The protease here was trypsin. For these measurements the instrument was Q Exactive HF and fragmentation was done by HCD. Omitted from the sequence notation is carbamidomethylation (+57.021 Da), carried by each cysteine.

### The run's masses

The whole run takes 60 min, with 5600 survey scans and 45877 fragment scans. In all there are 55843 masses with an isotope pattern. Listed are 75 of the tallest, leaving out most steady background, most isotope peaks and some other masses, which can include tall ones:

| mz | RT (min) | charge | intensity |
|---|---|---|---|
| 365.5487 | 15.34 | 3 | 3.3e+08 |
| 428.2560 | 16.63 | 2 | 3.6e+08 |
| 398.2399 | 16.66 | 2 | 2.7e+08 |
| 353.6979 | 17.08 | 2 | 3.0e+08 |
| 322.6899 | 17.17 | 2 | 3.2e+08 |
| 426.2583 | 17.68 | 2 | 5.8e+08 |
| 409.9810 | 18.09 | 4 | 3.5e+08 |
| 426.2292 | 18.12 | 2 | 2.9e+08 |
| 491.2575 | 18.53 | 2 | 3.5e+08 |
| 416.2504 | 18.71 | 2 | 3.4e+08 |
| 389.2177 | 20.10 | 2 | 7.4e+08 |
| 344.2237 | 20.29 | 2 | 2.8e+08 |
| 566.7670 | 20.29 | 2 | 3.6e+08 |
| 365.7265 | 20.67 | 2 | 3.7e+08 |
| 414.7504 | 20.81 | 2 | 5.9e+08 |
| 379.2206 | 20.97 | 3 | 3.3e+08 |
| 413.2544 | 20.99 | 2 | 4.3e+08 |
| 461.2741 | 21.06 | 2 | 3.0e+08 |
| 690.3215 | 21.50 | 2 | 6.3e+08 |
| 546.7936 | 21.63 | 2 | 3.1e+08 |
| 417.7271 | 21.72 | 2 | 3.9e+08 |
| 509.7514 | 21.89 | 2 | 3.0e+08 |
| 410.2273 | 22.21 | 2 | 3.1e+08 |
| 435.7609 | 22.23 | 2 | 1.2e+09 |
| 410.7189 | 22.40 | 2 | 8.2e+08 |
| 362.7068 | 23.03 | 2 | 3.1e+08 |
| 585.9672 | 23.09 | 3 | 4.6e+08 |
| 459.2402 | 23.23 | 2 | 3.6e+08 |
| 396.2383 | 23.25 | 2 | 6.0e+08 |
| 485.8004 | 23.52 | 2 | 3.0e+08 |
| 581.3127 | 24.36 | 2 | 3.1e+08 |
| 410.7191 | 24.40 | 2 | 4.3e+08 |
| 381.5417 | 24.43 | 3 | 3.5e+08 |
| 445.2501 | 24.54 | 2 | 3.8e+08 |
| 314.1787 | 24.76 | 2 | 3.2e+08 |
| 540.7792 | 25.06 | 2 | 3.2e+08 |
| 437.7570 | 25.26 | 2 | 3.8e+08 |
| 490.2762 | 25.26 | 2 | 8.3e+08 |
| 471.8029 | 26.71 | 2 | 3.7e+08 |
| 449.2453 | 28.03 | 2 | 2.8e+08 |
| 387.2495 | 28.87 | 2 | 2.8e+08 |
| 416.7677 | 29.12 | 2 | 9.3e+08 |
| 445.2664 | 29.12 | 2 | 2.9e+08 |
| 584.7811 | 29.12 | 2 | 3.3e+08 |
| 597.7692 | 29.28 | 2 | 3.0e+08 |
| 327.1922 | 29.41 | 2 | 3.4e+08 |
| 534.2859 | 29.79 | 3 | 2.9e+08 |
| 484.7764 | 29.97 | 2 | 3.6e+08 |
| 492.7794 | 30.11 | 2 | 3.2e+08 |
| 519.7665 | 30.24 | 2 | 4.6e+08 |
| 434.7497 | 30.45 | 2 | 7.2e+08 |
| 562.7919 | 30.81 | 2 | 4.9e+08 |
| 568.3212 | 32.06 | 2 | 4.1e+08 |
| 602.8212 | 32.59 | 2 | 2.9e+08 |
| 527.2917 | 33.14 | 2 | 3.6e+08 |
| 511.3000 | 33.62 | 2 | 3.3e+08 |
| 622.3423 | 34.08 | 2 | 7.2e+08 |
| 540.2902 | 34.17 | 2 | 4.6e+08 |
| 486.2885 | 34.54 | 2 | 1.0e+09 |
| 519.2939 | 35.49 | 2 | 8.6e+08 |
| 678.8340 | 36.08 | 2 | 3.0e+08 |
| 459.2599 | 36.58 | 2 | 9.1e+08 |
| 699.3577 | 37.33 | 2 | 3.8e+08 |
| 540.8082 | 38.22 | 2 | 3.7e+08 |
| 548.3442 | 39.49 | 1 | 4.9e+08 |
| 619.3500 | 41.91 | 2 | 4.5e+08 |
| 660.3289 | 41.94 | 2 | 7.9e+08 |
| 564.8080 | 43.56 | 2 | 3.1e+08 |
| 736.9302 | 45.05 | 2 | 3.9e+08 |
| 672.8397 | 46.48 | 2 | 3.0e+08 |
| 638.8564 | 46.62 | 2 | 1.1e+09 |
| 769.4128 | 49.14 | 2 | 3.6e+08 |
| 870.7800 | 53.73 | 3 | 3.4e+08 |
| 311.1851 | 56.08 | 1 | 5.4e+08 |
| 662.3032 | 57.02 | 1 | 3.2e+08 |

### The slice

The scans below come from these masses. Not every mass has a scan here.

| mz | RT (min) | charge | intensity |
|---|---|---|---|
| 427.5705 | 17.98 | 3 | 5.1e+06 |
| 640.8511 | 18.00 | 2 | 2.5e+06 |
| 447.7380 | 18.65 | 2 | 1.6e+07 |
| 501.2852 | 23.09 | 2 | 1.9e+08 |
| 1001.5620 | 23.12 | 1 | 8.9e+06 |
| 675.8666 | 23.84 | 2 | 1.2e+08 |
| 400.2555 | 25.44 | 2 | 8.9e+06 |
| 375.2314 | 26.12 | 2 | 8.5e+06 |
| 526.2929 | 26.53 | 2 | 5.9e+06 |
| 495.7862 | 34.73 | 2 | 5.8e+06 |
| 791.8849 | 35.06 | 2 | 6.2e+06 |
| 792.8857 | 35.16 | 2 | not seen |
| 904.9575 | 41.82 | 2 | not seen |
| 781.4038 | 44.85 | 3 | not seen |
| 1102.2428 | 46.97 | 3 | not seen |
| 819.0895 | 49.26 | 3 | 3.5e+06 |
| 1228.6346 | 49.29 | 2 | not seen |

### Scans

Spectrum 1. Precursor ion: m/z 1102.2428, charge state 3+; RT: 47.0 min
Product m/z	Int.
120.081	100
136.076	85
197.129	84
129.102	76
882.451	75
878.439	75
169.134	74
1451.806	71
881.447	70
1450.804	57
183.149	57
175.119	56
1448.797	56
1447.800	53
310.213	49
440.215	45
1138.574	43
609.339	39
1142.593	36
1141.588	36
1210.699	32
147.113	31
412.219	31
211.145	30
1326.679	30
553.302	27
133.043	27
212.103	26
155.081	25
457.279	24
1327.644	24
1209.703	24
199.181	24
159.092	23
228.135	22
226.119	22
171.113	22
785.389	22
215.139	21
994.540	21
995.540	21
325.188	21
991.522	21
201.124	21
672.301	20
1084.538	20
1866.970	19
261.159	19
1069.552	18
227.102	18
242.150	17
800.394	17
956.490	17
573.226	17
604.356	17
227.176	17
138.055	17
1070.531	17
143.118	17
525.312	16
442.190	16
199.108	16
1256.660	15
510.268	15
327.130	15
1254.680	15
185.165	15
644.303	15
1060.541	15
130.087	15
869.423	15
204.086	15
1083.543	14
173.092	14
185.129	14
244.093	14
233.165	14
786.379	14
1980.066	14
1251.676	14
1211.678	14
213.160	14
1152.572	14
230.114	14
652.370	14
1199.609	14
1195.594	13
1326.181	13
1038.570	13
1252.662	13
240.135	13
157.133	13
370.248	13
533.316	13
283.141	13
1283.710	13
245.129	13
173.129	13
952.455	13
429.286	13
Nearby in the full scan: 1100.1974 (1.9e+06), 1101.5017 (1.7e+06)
Peaks accounted for: 147.113 is y1 +K; 800.394 is y8; 956.490 is y9 +R; 1283.710 is y12 +TIL; 1866.970 is y17; 1980.066 is y18 +L; 1326.181 is y24++; 327.130 is b4; 440.215 is b5 +I; 553.302 is b6 +I; 652.370 is b7 +V; 129.102 is y1-H2O; 130.087 is y1-NH3; 412.219 is a5; 136.076 is Imm-Y; 1326.679 is y24++ isotope
Proposed peptide: DGGPIIVPTQDMVLGSYYLTILRPNAQGEGK picked at isotope +2
Confidence: 90%

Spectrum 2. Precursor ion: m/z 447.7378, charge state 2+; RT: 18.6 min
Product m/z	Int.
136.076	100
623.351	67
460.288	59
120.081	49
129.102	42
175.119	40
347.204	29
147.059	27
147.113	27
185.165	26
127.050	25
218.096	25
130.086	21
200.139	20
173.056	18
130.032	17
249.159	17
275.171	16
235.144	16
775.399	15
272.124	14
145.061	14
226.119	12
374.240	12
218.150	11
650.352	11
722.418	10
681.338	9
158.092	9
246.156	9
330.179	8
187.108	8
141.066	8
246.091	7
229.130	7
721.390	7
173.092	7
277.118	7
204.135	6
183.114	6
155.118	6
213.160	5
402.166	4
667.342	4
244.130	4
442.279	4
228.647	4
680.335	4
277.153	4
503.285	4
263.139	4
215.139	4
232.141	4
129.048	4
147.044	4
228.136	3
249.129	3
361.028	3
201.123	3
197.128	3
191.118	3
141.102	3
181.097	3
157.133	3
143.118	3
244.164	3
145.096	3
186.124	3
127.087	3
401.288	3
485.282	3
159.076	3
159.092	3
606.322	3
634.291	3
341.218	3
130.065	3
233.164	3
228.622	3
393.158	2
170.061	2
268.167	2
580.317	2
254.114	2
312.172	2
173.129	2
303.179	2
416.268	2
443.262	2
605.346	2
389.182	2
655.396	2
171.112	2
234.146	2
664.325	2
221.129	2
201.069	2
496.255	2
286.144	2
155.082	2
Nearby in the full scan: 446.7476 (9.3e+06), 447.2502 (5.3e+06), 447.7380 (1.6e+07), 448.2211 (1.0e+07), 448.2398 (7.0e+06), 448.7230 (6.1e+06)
Peaks accounted for: 175.119 is y1 +R; 246.156 is y2 +A; 347.204 is y3 +T; 460.288 is y4 +L; 623.351 is y5 +Y; 722.418 is y6 +V; 173.056 is b2 +GD; 272.124 is b3 +V; 158.092 is y1-NH3; 229.130 is y2-NH3; 330.179 is y3-NH3; 442.279 is y4-H2O; 443.262 is y4-NH3; 605.346 is y5-H2O; 606.322 is y5-NH3; 254.114 is b3-H2O; 145.061 is a2; 244.130 is a3; 136.076 is Imm-Y
Proposed peptide: GDVYLTAR
Confidence: 99%

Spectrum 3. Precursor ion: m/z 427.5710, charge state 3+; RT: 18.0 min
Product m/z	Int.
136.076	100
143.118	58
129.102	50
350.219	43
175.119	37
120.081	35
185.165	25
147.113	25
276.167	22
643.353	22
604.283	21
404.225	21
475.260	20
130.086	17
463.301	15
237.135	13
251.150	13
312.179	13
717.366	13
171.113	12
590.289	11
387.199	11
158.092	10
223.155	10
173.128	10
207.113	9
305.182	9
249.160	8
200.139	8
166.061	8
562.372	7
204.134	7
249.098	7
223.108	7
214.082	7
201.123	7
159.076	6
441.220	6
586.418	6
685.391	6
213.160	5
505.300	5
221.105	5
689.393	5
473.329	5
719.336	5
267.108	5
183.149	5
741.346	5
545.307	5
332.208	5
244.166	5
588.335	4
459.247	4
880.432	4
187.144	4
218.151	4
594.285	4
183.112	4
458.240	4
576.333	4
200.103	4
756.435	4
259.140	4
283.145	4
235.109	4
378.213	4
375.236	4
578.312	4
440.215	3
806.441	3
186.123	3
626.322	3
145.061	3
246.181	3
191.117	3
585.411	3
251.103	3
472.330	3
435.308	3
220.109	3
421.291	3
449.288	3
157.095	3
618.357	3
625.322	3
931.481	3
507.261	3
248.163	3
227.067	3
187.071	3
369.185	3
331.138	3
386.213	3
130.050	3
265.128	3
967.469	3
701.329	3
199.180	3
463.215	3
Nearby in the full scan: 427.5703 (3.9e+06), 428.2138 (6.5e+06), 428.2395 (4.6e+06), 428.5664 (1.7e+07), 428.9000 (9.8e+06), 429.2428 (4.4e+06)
Peaks accounted for: 175.119 is y1 +R; 276.167 is y2 +T; 404.225 is y3 +Q; 475.260 is y4 +A; 590.289 is y5 +D; 719.336 is y6 +E; 931.481 is y8 +LV; 213.160 is b2 +IV; 350.219 is b3 +H; 463.301 is b4 +L; 562.372 is b5 +V; 806.441 is b7 +ED; 158.092 is y1-NH3; 259.140 is y2-NH3; 386.213 is y3-H2O; 387.199 is y3-NH3; 458.240 is y4-NH3; 701.329 is y6-H2O; 332.208 is b3-H2O; 185.165 is a2; 435.308 is a4; 449.288 is internal VHLV
Proposed peptide: IVHLVEDAQTR
Confidence: 99%

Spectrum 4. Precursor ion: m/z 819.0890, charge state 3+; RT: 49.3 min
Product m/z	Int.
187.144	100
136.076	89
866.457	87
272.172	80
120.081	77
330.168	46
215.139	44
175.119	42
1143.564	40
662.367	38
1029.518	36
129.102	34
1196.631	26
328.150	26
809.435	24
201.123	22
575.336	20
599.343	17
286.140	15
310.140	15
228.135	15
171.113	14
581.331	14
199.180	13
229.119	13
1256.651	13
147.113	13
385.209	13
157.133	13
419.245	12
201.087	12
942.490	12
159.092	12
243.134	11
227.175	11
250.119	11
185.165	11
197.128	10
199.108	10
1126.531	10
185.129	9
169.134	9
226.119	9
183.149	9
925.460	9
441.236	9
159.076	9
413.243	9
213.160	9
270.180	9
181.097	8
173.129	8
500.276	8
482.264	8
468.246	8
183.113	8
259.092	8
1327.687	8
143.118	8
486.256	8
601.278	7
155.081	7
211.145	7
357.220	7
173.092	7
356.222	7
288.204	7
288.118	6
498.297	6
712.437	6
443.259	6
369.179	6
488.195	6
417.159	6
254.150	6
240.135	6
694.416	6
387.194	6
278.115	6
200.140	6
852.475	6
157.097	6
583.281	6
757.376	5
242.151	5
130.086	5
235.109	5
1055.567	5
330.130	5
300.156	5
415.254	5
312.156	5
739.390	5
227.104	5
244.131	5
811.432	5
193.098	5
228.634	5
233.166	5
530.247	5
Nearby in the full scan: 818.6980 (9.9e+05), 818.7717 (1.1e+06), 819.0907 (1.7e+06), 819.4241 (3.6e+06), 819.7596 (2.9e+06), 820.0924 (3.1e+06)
Peaks accounted for: 175.119 is y1 +R; 288.204 is y2 +L; 419.245 is y3 +M; 575.336 is y5 +GV; 662.367 is y6 +S; 809.435 is y7 +F; 866.457 is y8 +G; 1029.518 is y9 +Y; 1143.564 is y10 +N; 1256.651 is y11 +L; 1327.687 is y12 +A; 215.139 is b2 +TI; 330.168 is b3 +D; 500.276 is b5 +IG; 599.343 is b6 +V; 1126.531 is y10-NH3; 197.128 is b2-H2O; 312.156 is b3-H2O; 482.264 is b5-H2O; 581.331 is b6-H2O; 694.416 is b7-H2O; 852.475 is b9-H2O; 187.144 is a2; 129.102 is internal GV-CO; 143.118 is internal IG-CO; 157.097 is internal GV; 157.133 is internal AL-CO; 159.076 is internal SA; 171.113 is internal IG; 173.092 is internal AE-CO; 173.129 is internal IS-CO; 183.113 is internal IS-H2O; 185.129 is internal AL; 185.165 is internal VI-CO; 200.140 is internal LN-CO; 201.087 is internal AE; 201.123 is internal IS; 213.160 is internal VI; 226.119 is internal SGV-H2O; 228.135 is internal LN; 229.119 is internal ID; 235.109 is internal FS; 244.131 is internal SGV; 250.119 is internal NY-CO; 259.092 is internal EE; 270.180 is internal IGV; 278.115 is internal NY; 286.140 is internal DIG; 288.118 is internal SAE; 330.130 is internal AEE; 385.209 is internal DIGV; 120.081 is Imm-F; 136.076 is Imm-Y
Proposed peptide: TIDIGVISAEEALNYGFSGVMLR
Confidence: 99%

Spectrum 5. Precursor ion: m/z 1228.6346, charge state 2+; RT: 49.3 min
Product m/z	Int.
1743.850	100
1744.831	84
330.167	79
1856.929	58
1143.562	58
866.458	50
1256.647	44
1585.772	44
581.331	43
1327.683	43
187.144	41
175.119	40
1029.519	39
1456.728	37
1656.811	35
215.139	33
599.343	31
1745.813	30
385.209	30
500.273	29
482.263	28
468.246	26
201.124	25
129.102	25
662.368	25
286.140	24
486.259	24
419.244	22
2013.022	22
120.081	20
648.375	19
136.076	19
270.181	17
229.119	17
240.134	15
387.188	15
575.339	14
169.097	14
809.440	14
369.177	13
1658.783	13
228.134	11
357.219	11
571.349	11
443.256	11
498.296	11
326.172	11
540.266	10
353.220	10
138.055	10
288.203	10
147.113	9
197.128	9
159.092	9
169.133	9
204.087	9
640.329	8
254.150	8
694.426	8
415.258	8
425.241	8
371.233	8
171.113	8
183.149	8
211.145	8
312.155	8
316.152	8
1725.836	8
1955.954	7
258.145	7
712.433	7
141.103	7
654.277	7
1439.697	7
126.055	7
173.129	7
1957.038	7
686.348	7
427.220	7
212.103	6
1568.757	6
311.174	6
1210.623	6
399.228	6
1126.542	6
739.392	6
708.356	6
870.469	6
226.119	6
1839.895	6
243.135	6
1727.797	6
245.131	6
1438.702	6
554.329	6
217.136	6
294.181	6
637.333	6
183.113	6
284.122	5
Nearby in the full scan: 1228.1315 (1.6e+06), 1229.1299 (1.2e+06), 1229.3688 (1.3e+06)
Peaks accounted for: 175.119 is y1 +R; 288.203 is y2 +L; 419.244 is y3 +M; 575.339 is y5 +GV; 662.368 is y6 +S; 809.440 is y7 +F; 866.458 is y8 +G; 1029.519 is y9 +Y; 1143.562 is y10 +N; 1256.647 is y11 +L; 1327.683 is y12 +A; 1456.728 is y13 +E; 1585.772 is y14 +E; 1656.811 is y15 +A; 1743.850 is y16 +S; 1856.929 is y17 +I; 2013.022 is y19 +GV; 215.139 is b2 +TI; 330.167 is b3 +D; 443.256 is b4 +I; 500.273 is b5 +G; 599.343 is b6 +V; 712.433 is b7 +I; 1126.542 is y10-NH3; 1438.702 is y13-H2O; 1439.697 is y13-NH3; 1568.757 is y14-NH3; 1725.836 is y16-H2O; 1839.895 is y17-NH3; 197.128 is b2-H2O; 312.155 is b3-H2O; 425.241 is b4-H2O; 482.263 is b5-H2O; 581.331 is b6-H2O; 187.144 is a2; 415.258 is a4; 571.349 is a6; 171.113 is internal IG; 173.129 is internal IS-CO; 183.113 is internal IS-H2O; 201.124 is internal IS; 217.136 is internal ML-CO; 228.134 is internal LN; 229.119 is internal ID; 245.131 is internal ML; 270.181 is internal IGV; 286.140 is internal DIG; 371.233 is internal VISA; 385.209 is internal DIGV; 399.228 is internal IDIG; 120.081 is Imm-F; 136.076 is Imm-Y
Proposed peptide: TIDIGVISAEEALNYGFSGVMLR picked at isotope +1
Confidence: 99%

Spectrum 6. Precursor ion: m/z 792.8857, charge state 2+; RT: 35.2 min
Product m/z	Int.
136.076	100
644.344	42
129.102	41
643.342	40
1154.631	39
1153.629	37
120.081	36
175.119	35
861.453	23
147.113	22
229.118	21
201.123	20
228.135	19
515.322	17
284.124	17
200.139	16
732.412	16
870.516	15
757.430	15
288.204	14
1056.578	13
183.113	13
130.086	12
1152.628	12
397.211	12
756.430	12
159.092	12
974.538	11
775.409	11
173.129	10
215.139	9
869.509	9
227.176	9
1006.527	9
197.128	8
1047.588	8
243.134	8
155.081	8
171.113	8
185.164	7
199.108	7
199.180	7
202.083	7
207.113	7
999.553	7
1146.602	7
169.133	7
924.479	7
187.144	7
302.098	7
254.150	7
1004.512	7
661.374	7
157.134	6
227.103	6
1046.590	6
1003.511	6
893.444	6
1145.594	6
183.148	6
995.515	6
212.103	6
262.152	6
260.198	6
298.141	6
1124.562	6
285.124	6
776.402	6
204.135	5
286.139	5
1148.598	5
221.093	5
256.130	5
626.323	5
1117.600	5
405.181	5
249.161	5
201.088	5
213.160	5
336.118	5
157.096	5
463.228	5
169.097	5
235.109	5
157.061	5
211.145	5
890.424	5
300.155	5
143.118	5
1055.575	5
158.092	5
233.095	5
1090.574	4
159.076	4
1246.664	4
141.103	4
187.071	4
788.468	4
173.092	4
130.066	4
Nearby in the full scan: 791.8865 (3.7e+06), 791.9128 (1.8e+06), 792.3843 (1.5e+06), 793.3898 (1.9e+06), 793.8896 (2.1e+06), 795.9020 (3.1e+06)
Peaks accounted for: 175.119 is y1 +R; 288.204 is y2 +I; 661.374 is y5 +MEL; 732.412 is y6 +A; 861.453 is y7 +E; 974.538 is y8 +L; 1145.594 is y10 +GN; 1246.664 is y11 +T; 221.093 is b2 +YG; 336.118 is b3 +D; 158.092 is y1-NH3; 644.344 is y5-NH3; 136.076 is Imm-Y; 1146.602 is y10 isotope
Proposed peptide: YGDTGNLEAMELIR picked at isotope +3
Confidence: 99%

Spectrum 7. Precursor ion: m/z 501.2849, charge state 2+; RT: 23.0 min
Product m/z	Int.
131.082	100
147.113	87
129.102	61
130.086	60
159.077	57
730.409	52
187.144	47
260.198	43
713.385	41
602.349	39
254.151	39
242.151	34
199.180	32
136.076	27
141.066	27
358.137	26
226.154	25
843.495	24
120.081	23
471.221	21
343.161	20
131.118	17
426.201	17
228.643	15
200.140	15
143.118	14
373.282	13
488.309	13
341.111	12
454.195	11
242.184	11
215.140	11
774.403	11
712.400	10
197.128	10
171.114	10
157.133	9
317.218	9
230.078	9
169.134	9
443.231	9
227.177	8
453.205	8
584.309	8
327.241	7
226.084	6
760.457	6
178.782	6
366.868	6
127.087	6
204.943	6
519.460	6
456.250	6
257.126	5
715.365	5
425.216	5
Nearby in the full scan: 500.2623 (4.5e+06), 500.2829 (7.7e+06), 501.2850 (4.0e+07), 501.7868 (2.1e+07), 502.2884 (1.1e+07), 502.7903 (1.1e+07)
Peaks accounted for: 147.113 is y1 +K; 260.198 is y2 +L; 373.282 is y3 +I; 488.309 is y4 +D; 602.349 is y5 +N; 730.409 is y6 +Q; 843.495 is y7 +I; 159.077 is b2 +GT; 129.102 is y1-H2O; 130.086 is y1-NH3; 712.400 is y6-H2O; 713.385 is y6-NH3; 141.066 is b2-H2O; 254.151 is b3-H2O; 131.082 is a2; 187.144 is internal TI-CO; 197.128 is internal TI-H2O; 199.180 is internal IL-CO; 215.140 is internal TI; 227.177 is internal IL; 230.078 is internal ND; 242.151 is internal IQ; 343.161 is internal NDI; 358.137 is internal QND; 471.221 is internal IQND
Proposed peptide: GTIQNDILK
Confidence: 99%

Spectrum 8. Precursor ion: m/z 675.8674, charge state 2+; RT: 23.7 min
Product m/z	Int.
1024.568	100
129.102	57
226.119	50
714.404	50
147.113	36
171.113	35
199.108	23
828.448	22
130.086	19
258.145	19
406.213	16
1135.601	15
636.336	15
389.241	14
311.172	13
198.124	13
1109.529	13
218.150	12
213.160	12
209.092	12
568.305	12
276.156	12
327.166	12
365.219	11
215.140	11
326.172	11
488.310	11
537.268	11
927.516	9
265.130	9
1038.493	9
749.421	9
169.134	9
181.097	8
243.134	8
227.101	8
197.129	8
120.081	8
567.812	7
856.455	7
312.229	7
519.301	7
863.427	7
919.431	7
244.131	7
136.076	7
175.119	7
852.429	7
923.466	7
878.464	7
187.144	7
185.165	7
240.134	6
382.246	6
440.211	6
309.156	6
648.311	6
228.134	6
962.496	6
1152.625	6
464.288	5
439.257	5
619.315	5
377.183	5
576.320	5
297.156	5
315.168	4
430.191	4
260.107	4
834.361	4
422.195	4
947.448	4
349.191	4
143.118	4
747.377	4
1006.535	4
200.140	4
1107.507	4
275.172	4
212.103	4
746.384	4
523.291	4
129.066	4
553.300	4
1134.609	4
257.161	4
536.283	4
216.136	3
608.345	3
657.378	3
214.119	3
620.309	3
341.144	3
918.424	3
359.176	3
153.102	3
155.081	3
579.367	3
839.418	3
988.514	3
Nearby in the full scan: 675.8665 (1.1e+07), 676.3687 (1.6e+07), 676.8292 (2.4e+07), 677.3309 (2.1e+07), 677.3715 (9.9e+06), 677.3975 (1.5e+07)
Peaks accounted for: 147.113 is y1 +K; 276.156 is y2 +E; 389.241 is y3 +L; 488.310 is y4 +V; 714.404 is y6 +PE; 828.448 is y7 +N; 927.516 is y8 +V; 1024.568 is y9 +P; 1152.625 is y10 +Q; 199.108 is b2 +TP; 327.166 is b3 +Q; 523.291 is b5 +PV; 863.427 is b8 +NPE; 962.496 is b9 +V; 129.102 is y1-H2O; 130.086 is y1-NH3; 258.145 is y2-H2O; 349.191 is y6-NH3++; 1134.609 is y10-H2O; 1135.601 is y10-NH3; 567.812 is y10-H2O++; 568.305 is y10-NH3++; 181.097 is b2-H2O; 309.156 is b3-H2O; 406.213 is b4-H2O; 619.315 is b6-H2O; 620.309 is b6-NH3; 171.113 is a2; 169.134 is internal PV-CO; 185.165 is internal VL-CO; 197.129 is internal PV; 198.124 is internal PQ-CO; 209.092 is internal PE-H2O; 212.103 is internal NP; 213.160 is internal VL; 214.119 is internal VN; 215.140 is internal LE-CO; 226.119 is internal PQ; 227.101 is internal PE; 243.134 is internal LE; 311.172 is internal PVN; 326.172 is internal PEV; 341.144 is internal NPE; 439.257 is internal PEVL; 440.211 is internal VNPE; 536.283 is internal PQPVN; 537.268 is internal PVNPE; 636.336 is internal PVNPEV
Proposed peptide: TPQPVNPEVLEK
Confidence: 99%

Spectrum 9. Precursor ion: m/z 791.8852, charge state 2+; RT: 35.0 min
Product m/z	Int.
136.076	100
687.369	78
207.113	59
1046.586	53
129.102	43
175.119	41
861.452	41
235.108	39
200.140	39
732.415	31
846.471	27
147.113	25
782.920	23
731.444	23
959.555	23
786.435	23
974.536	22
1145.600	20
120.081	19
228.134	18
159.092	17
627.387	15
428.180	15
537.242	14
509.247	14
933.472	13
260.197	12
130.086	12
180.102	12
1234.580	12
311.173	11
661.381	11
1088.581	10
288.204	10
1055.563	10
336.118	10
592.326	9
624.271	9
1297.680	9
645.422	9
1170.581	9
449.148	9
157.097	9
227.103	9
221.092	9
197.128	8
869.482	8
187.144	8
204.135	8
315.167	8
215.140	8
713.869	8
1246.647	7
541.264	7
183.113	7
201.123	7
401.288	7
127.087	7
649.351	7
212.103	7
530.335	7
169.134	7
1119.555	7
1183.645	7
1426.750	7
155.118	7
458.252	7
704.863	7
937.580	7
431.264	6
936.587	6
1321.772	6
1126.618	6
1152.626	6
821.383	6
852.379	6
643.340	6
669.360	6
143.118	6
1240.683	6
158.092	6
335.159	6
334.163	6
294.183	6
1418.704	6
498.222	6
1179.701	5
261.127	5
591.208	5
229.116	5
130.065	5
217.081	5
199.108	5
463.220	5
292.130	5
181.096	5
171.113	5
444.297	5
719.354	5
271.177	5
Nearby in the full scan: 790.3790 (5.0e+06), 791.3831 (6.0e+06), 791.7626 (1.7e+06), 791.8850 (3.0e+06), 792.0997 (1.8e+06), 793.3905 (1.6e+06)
Peaks accounted for: 175.119 is y1 +R; 288.204 is y2 +I; 401.288 is y3 +L; 530.335 is y4 +E; 732.415 is y6 +AM; 861.452 is y7 +E; 974.536 is y8 +L; 1088.581 is y9 +N; 1145.600 is y10 +G; 1246.647 is y11 +T; 1418.704 is y13 +GD; 221.092 is b2 +YG; 336.118 is b3 +D; 158.092 is y1-NH3; 271.177 is y2-NH3; 591.208 is b6-NH3; 136.076 is Imm-Y
Proposed peptide: YGDTGNLEAMELIR picked at isotope +1
Confidence: 99%

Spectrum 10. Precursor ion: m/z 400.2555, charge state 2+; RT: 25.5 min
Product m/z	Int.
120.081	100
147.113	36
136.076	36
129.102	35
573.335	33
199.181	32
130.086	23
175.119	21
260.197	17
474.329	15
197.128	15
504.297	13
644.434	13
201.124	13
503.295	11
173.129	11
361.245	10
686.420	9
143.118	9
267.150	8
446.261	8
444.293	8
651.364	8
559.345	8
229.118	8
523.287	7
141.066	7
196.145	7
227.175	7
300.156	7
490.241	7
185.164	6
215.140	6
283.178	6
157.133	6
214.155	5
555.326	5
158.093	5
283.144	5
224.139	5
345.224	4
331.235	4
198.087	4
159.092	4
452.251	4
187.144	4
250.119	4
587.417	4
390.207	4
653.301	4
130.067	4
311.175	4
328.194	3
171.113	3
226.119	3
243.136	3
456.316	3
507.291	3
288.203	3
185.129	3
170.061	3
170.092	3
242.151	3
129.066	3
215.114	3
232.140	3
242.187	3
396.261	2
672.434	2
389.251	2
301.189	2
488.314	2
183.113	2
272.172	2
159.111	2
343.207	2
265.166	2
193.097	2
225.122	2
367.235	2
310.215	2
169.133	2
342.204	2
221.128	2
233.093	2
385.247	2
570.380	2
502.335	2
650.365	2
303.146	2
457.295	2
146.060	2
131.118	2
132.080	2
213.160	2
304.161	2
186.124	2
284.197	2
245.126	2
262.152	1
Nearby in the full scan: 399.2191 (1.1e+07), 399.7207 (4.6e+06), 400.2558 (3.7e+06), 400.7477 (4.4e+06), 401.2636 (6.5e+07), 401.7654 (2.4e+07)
Peaks accounted for: 175.119 is y1 +R; 232.140 is y2 +G; 345.224 is y3 +L; 444.293 is y4 +V; 573.335 is y5 +E; 686.420 is y6 +I; 227.175 is b2 +II; 158.093 is y1-NH3; 215.114 is y2-NH3; 328.194 is y3-NH3; 555.326 is y5-H2O; 199.181 is a2
Proposed peptide: IIEVLGR
Confidence: 98%

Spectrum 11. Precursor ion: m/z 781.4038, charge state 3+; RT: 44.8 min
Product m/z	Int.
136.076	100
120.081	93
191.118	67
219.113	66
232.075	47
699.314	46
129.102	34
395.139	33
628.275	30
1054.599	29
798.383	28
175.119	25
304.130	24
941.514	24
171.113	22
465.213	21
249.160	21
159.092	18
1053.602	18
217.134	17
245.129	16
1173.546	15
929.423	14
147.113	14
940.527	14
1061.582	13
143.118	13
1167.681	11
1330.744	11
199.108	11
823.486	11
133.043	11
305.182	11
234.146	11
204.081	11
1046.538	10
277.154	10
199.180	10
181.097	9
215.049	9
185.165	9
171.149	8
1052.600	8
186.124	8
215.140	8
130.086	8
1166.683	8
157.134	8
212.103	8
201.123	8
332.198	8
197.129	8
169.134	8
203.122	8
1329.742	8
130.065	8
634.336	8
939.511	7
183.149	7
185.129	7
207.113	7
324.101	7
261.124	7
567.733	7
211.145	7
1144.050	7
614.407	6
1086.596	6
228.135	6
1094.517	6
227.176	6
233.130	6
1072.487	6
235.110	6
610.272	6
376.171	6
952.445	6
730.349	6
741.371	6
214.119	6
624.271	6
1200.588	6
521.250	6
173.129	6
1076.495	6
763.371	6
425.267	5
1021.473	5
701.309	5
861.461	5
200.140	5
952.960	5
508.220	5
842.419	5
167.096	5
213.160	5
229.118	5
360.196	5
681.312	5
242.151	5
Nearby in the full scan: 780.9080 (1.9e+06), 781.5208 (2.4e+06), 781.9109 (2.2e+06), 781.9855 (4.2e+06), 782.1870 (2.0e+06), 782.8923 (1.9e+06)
Peaks accounted for: 175.119 is y1 +R; 521.250 is y5; 261.124 is y5++; 634.336 is y6 +L; 861.461 is y8 +NL; 1046.538 is y10 +GQ; 1329.742 is y13 +LGI; 741.371 is b14++; 798.383 is b15++ +N; 228.135 is internal GLG; 242.151 is internal AIG; 120.081 is Imm-F; 136.076 is Imm-Y; 1330.744 is y13 isotope
Proposed peptide: MDKFSYAIGLGIGQNLLSMGAR
Confidence: 90%

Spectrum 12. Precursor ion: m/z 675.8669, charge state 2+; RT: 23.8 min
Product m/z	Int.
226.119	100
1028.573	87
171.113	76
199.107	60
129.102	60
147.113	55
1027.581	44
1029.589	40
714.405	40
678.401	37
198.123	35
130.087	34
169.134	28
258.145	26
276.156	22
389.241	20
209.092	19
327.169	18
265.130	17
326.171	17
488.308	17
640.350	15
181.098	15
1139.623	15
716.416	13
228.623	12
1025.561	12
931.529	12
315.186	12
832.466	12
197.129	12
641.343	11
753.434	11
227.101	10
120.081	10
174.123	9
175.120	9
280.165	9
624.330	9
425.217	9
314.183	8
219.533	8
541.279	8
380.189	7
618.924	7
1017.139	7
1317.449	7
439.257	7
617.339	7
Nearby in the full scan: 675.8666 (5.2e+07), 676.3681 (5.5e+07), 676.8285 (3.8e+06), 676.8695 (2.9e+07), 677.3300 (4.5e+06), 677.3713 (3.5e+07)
Same precursor as scan 8 and at about the same time. The peaks in common include that scan's b2, b3, y1, y2, y3, y4 and y6.
Peaks accounted for: 147.113 is y1 +K; 276.156 is y2 +E; 389.241 is y3 +L; 488.308 is y4 +V; 714.405 is y6 +PE; 199.107 is b2 +TP; 327.169 is b3 +Q; 129.102 is y1-H2O; 130.087 is y1-NH3; 258.145 is y2-H2O; 181.098 is b2-H2O; 171.113 is a2; 326.171 is internal PEV; 439.257 is internal PEVL
Proposed peptide: TPQPVNPEVLEK
Confidence: 99%

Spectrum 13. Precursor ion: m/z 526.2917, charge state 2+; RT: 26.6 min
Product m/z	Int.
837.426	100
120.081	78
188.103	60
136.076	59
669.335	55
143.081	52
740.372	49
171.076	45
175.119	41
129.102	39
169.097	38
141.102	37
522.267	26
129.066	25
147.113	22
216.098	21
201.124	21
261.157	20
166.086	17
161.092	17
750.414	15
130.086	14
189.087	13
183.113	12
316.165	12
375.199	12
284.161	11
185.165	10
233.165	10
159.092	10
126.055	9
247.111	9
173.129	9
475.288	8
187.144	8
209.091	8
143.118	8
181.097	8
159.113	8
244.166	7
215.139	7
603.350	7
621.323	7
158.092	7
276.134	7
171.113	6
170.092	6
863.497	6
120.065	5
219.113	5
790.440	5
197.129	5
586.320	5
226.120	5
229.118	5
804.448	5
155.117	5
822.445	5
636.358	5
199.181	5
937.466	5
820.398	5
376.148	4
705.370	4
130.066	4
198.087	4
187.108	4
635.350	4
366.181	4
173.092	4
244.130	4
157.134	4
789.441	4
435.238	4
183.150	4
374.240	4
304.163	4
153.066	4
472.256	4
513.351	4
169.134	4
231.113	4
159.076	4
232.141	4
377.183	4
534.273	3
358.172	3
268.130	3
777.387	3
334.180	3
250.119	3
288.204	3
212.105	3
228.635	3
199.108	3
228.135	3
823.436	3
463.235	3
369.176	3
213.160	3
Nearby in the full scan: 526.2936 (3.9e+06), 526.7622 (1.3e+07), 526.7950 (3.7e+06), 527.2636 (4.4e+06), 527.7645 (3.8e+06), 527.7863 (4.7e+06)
Peaks accounted for: 147.113 is y1 +K; 261.157 is y2 +N; 374.240 is y3 +I; 475.288 is y4 +T; 603.350 is y5 +Q; 750.414 is y6 +F; 863.497 is y7 +L; 189.087 is b2 +ST; 129.102 is y1-H2O; 130.086 is y1-NH3; 244.130 is y2-NH3; 586.320 is y5-NH3; 171.076 is b2-H2O; 284.161 is b3-H2O; 161.092 is a2; 377.183 is internal FQT; 120.081 is Imm-F
Proposed peptide: STLFQTINK
Confidence: 99%

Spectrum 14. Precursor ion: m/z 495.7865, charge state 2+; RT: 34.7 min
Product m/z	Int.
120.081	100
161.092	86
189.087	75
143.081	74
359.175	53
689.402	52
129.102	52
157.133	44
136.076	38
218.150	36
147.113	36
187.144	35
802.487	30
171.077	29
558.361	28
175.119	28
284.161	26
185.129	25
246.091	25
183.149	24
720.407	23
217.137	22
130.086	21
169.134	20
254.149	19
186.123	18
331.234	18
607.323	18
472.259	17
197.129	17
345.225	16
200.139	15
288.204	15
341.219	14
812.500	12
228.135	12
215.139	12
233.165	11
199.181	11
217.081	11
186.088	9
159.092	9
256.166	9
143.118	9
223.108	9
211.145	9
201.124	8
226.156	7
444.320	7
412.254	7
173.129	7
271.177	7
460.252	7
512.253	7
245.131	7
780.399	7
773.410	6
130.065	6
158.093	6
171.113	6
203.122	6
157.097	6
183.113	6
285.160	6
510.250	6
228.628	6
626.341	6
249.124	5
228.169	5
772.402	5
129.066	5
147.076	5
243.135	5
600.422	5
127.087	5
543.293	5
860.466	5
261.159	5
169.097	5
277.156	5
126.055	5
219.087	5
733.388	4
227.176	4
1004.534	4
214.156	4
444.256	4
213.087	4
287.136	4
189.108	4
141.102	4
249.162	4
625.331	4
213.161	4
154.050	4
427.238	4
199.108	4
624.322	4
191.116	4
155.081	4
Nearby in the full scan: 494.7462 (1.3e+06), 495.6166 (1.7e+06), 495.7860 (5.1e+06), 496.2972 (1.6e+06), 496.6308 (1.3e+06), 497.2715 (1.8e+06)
Peaks accounted for: 147.113 is y1 +K; 218.150 is y2 +A; 331.234 is y3 +L; 444.320 is y4 +L; 558.361 is y5 +N; 689.402 is y6 +M; 802.487 is y7 +L; 189.087 is b2 +ST; 129.102 is y1-H2O; 130.086 is y1-NH3; 200.139 is y2-H2O; 201.124 is y2-NH3; 171.077 is b2-H2O; 284.161 is b3-H2O; 161.092 is a2; 341.219 is internal NLL; 359.175 is internal LMN; 412.254 is internal NLLA; 472.259 is internal LMNL
Proposed peptide: STLMNLLAK
Confidence: 65%
Other possibilities: STIMNLLAK 30%

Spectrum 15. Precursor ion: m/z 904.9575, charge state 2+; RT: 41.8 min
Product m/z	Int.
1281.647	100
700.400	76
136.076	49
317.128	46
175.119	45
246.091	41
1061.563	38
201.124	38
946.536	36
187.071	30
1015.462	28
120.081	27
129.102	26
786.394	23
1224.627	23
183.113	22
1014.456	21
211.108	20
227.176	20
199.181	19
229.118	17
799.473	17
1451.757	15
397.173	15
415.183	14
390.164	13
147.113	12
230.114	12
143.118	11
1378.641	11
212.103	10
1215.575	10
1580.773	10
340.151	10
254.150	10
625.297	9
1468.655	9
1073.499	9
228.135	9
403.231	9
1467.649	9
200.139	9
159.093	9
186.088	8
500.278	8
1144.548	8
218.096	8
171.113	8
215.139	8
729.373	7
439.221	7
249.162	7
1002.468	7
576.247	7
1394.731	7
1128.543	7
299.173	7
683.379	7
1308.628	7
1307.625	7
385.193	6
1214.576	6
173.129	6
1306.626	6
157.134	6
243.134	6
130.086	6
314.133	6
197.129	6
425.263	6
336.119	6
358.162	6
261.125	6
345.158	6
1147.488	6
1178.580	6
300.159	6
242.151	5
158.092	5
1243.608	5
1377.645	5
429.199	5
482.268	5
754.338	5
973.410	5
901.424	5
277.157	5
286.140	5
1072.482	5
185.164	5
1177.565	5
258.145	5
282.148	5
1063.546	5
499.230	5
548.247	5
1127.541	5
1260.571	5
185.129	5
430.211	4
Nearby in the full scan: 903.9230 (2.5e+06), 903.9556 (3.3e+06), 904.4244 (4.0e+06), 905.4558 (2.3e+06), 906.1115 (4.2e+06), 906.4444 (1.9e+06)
Peaks accounted for: 175.119 is y1 +R; 403.231 is y3 +LD; 700.400 is y6 +PTV; 799.473 is y7 +V; 946.536 is y8 +F; 1061.563 is y9 +D; 1224.627 is y10 +Y; 1281.647 is y11 +G; 1394.731 is y12 +I; 1451.757 is y13 +G; 229.118 is b2 +EV; 358.162 is b3 +E; 415.183 is b4 +G; 1307.625 is b12; 158.092 is y1-NH3; 683.379 is y6-NH3; 211.108 is b2-H2O; 340.151 is b3-H2O; 397.173 is b4-H2O; 201.124 is a2; 143.118 is internal GI-CO; 171.113 is internal GI; 187.071 is internal EG; 197.129 is internal VP; 228.135 is internal GIG; 286.140 is internal VEG; 336.119 is internal GYD; 120.081 is Imm-F; 136.076 is Imm-Y; 1308.628 is b12 isotope
Proposed peptide: EVEGIGYDFVPTVLDR
Confidence: 99%

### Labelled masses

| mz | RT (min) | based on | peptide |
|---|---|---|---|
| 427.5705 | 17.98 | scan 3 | IVHLVEDAQTR |
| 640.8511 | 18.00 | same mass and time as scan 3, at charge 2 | IVHLVEDAQTR |
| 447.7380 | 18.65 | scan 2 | GDVYLTAR |
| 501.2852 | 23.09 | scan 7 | GTIQNDILK |
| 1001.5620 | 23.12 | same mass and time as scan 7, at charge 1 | GTIQNDILK |
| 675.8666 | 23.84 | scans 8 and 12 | TPQPVNPEVLEK |
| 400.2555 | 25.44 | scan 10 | IIEVLGR |
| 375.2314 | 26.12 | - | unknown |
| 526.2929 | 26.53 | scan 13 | STLFQTINK |
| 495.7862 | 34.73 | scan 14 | STLMNLLAK (I or L uncertain) |
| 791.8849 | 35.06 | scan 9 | YGDTGNLEAMELIR picked at isotope +1 |
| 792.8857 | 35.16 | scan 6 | YGDTGNLEAMELIR picked at isotope +3 |
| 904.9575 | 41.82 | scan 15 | EVEGIGYDFVPTVLDR |
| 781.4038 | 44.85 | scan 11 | MDKFSYAIGLGIGQNLLSMGAR |
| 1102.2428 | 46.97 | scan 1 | DGGPIIVPTQDMVLGSYYLTILRPNAQGEGK picked at isotope +2 |
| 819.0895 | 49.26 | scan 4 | TIDIGVISAEEALNYGFSGVMLR |
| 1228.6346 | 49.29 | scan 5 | TIDIGVISAEEALNYGFSGVMLR picked at isotope +1 |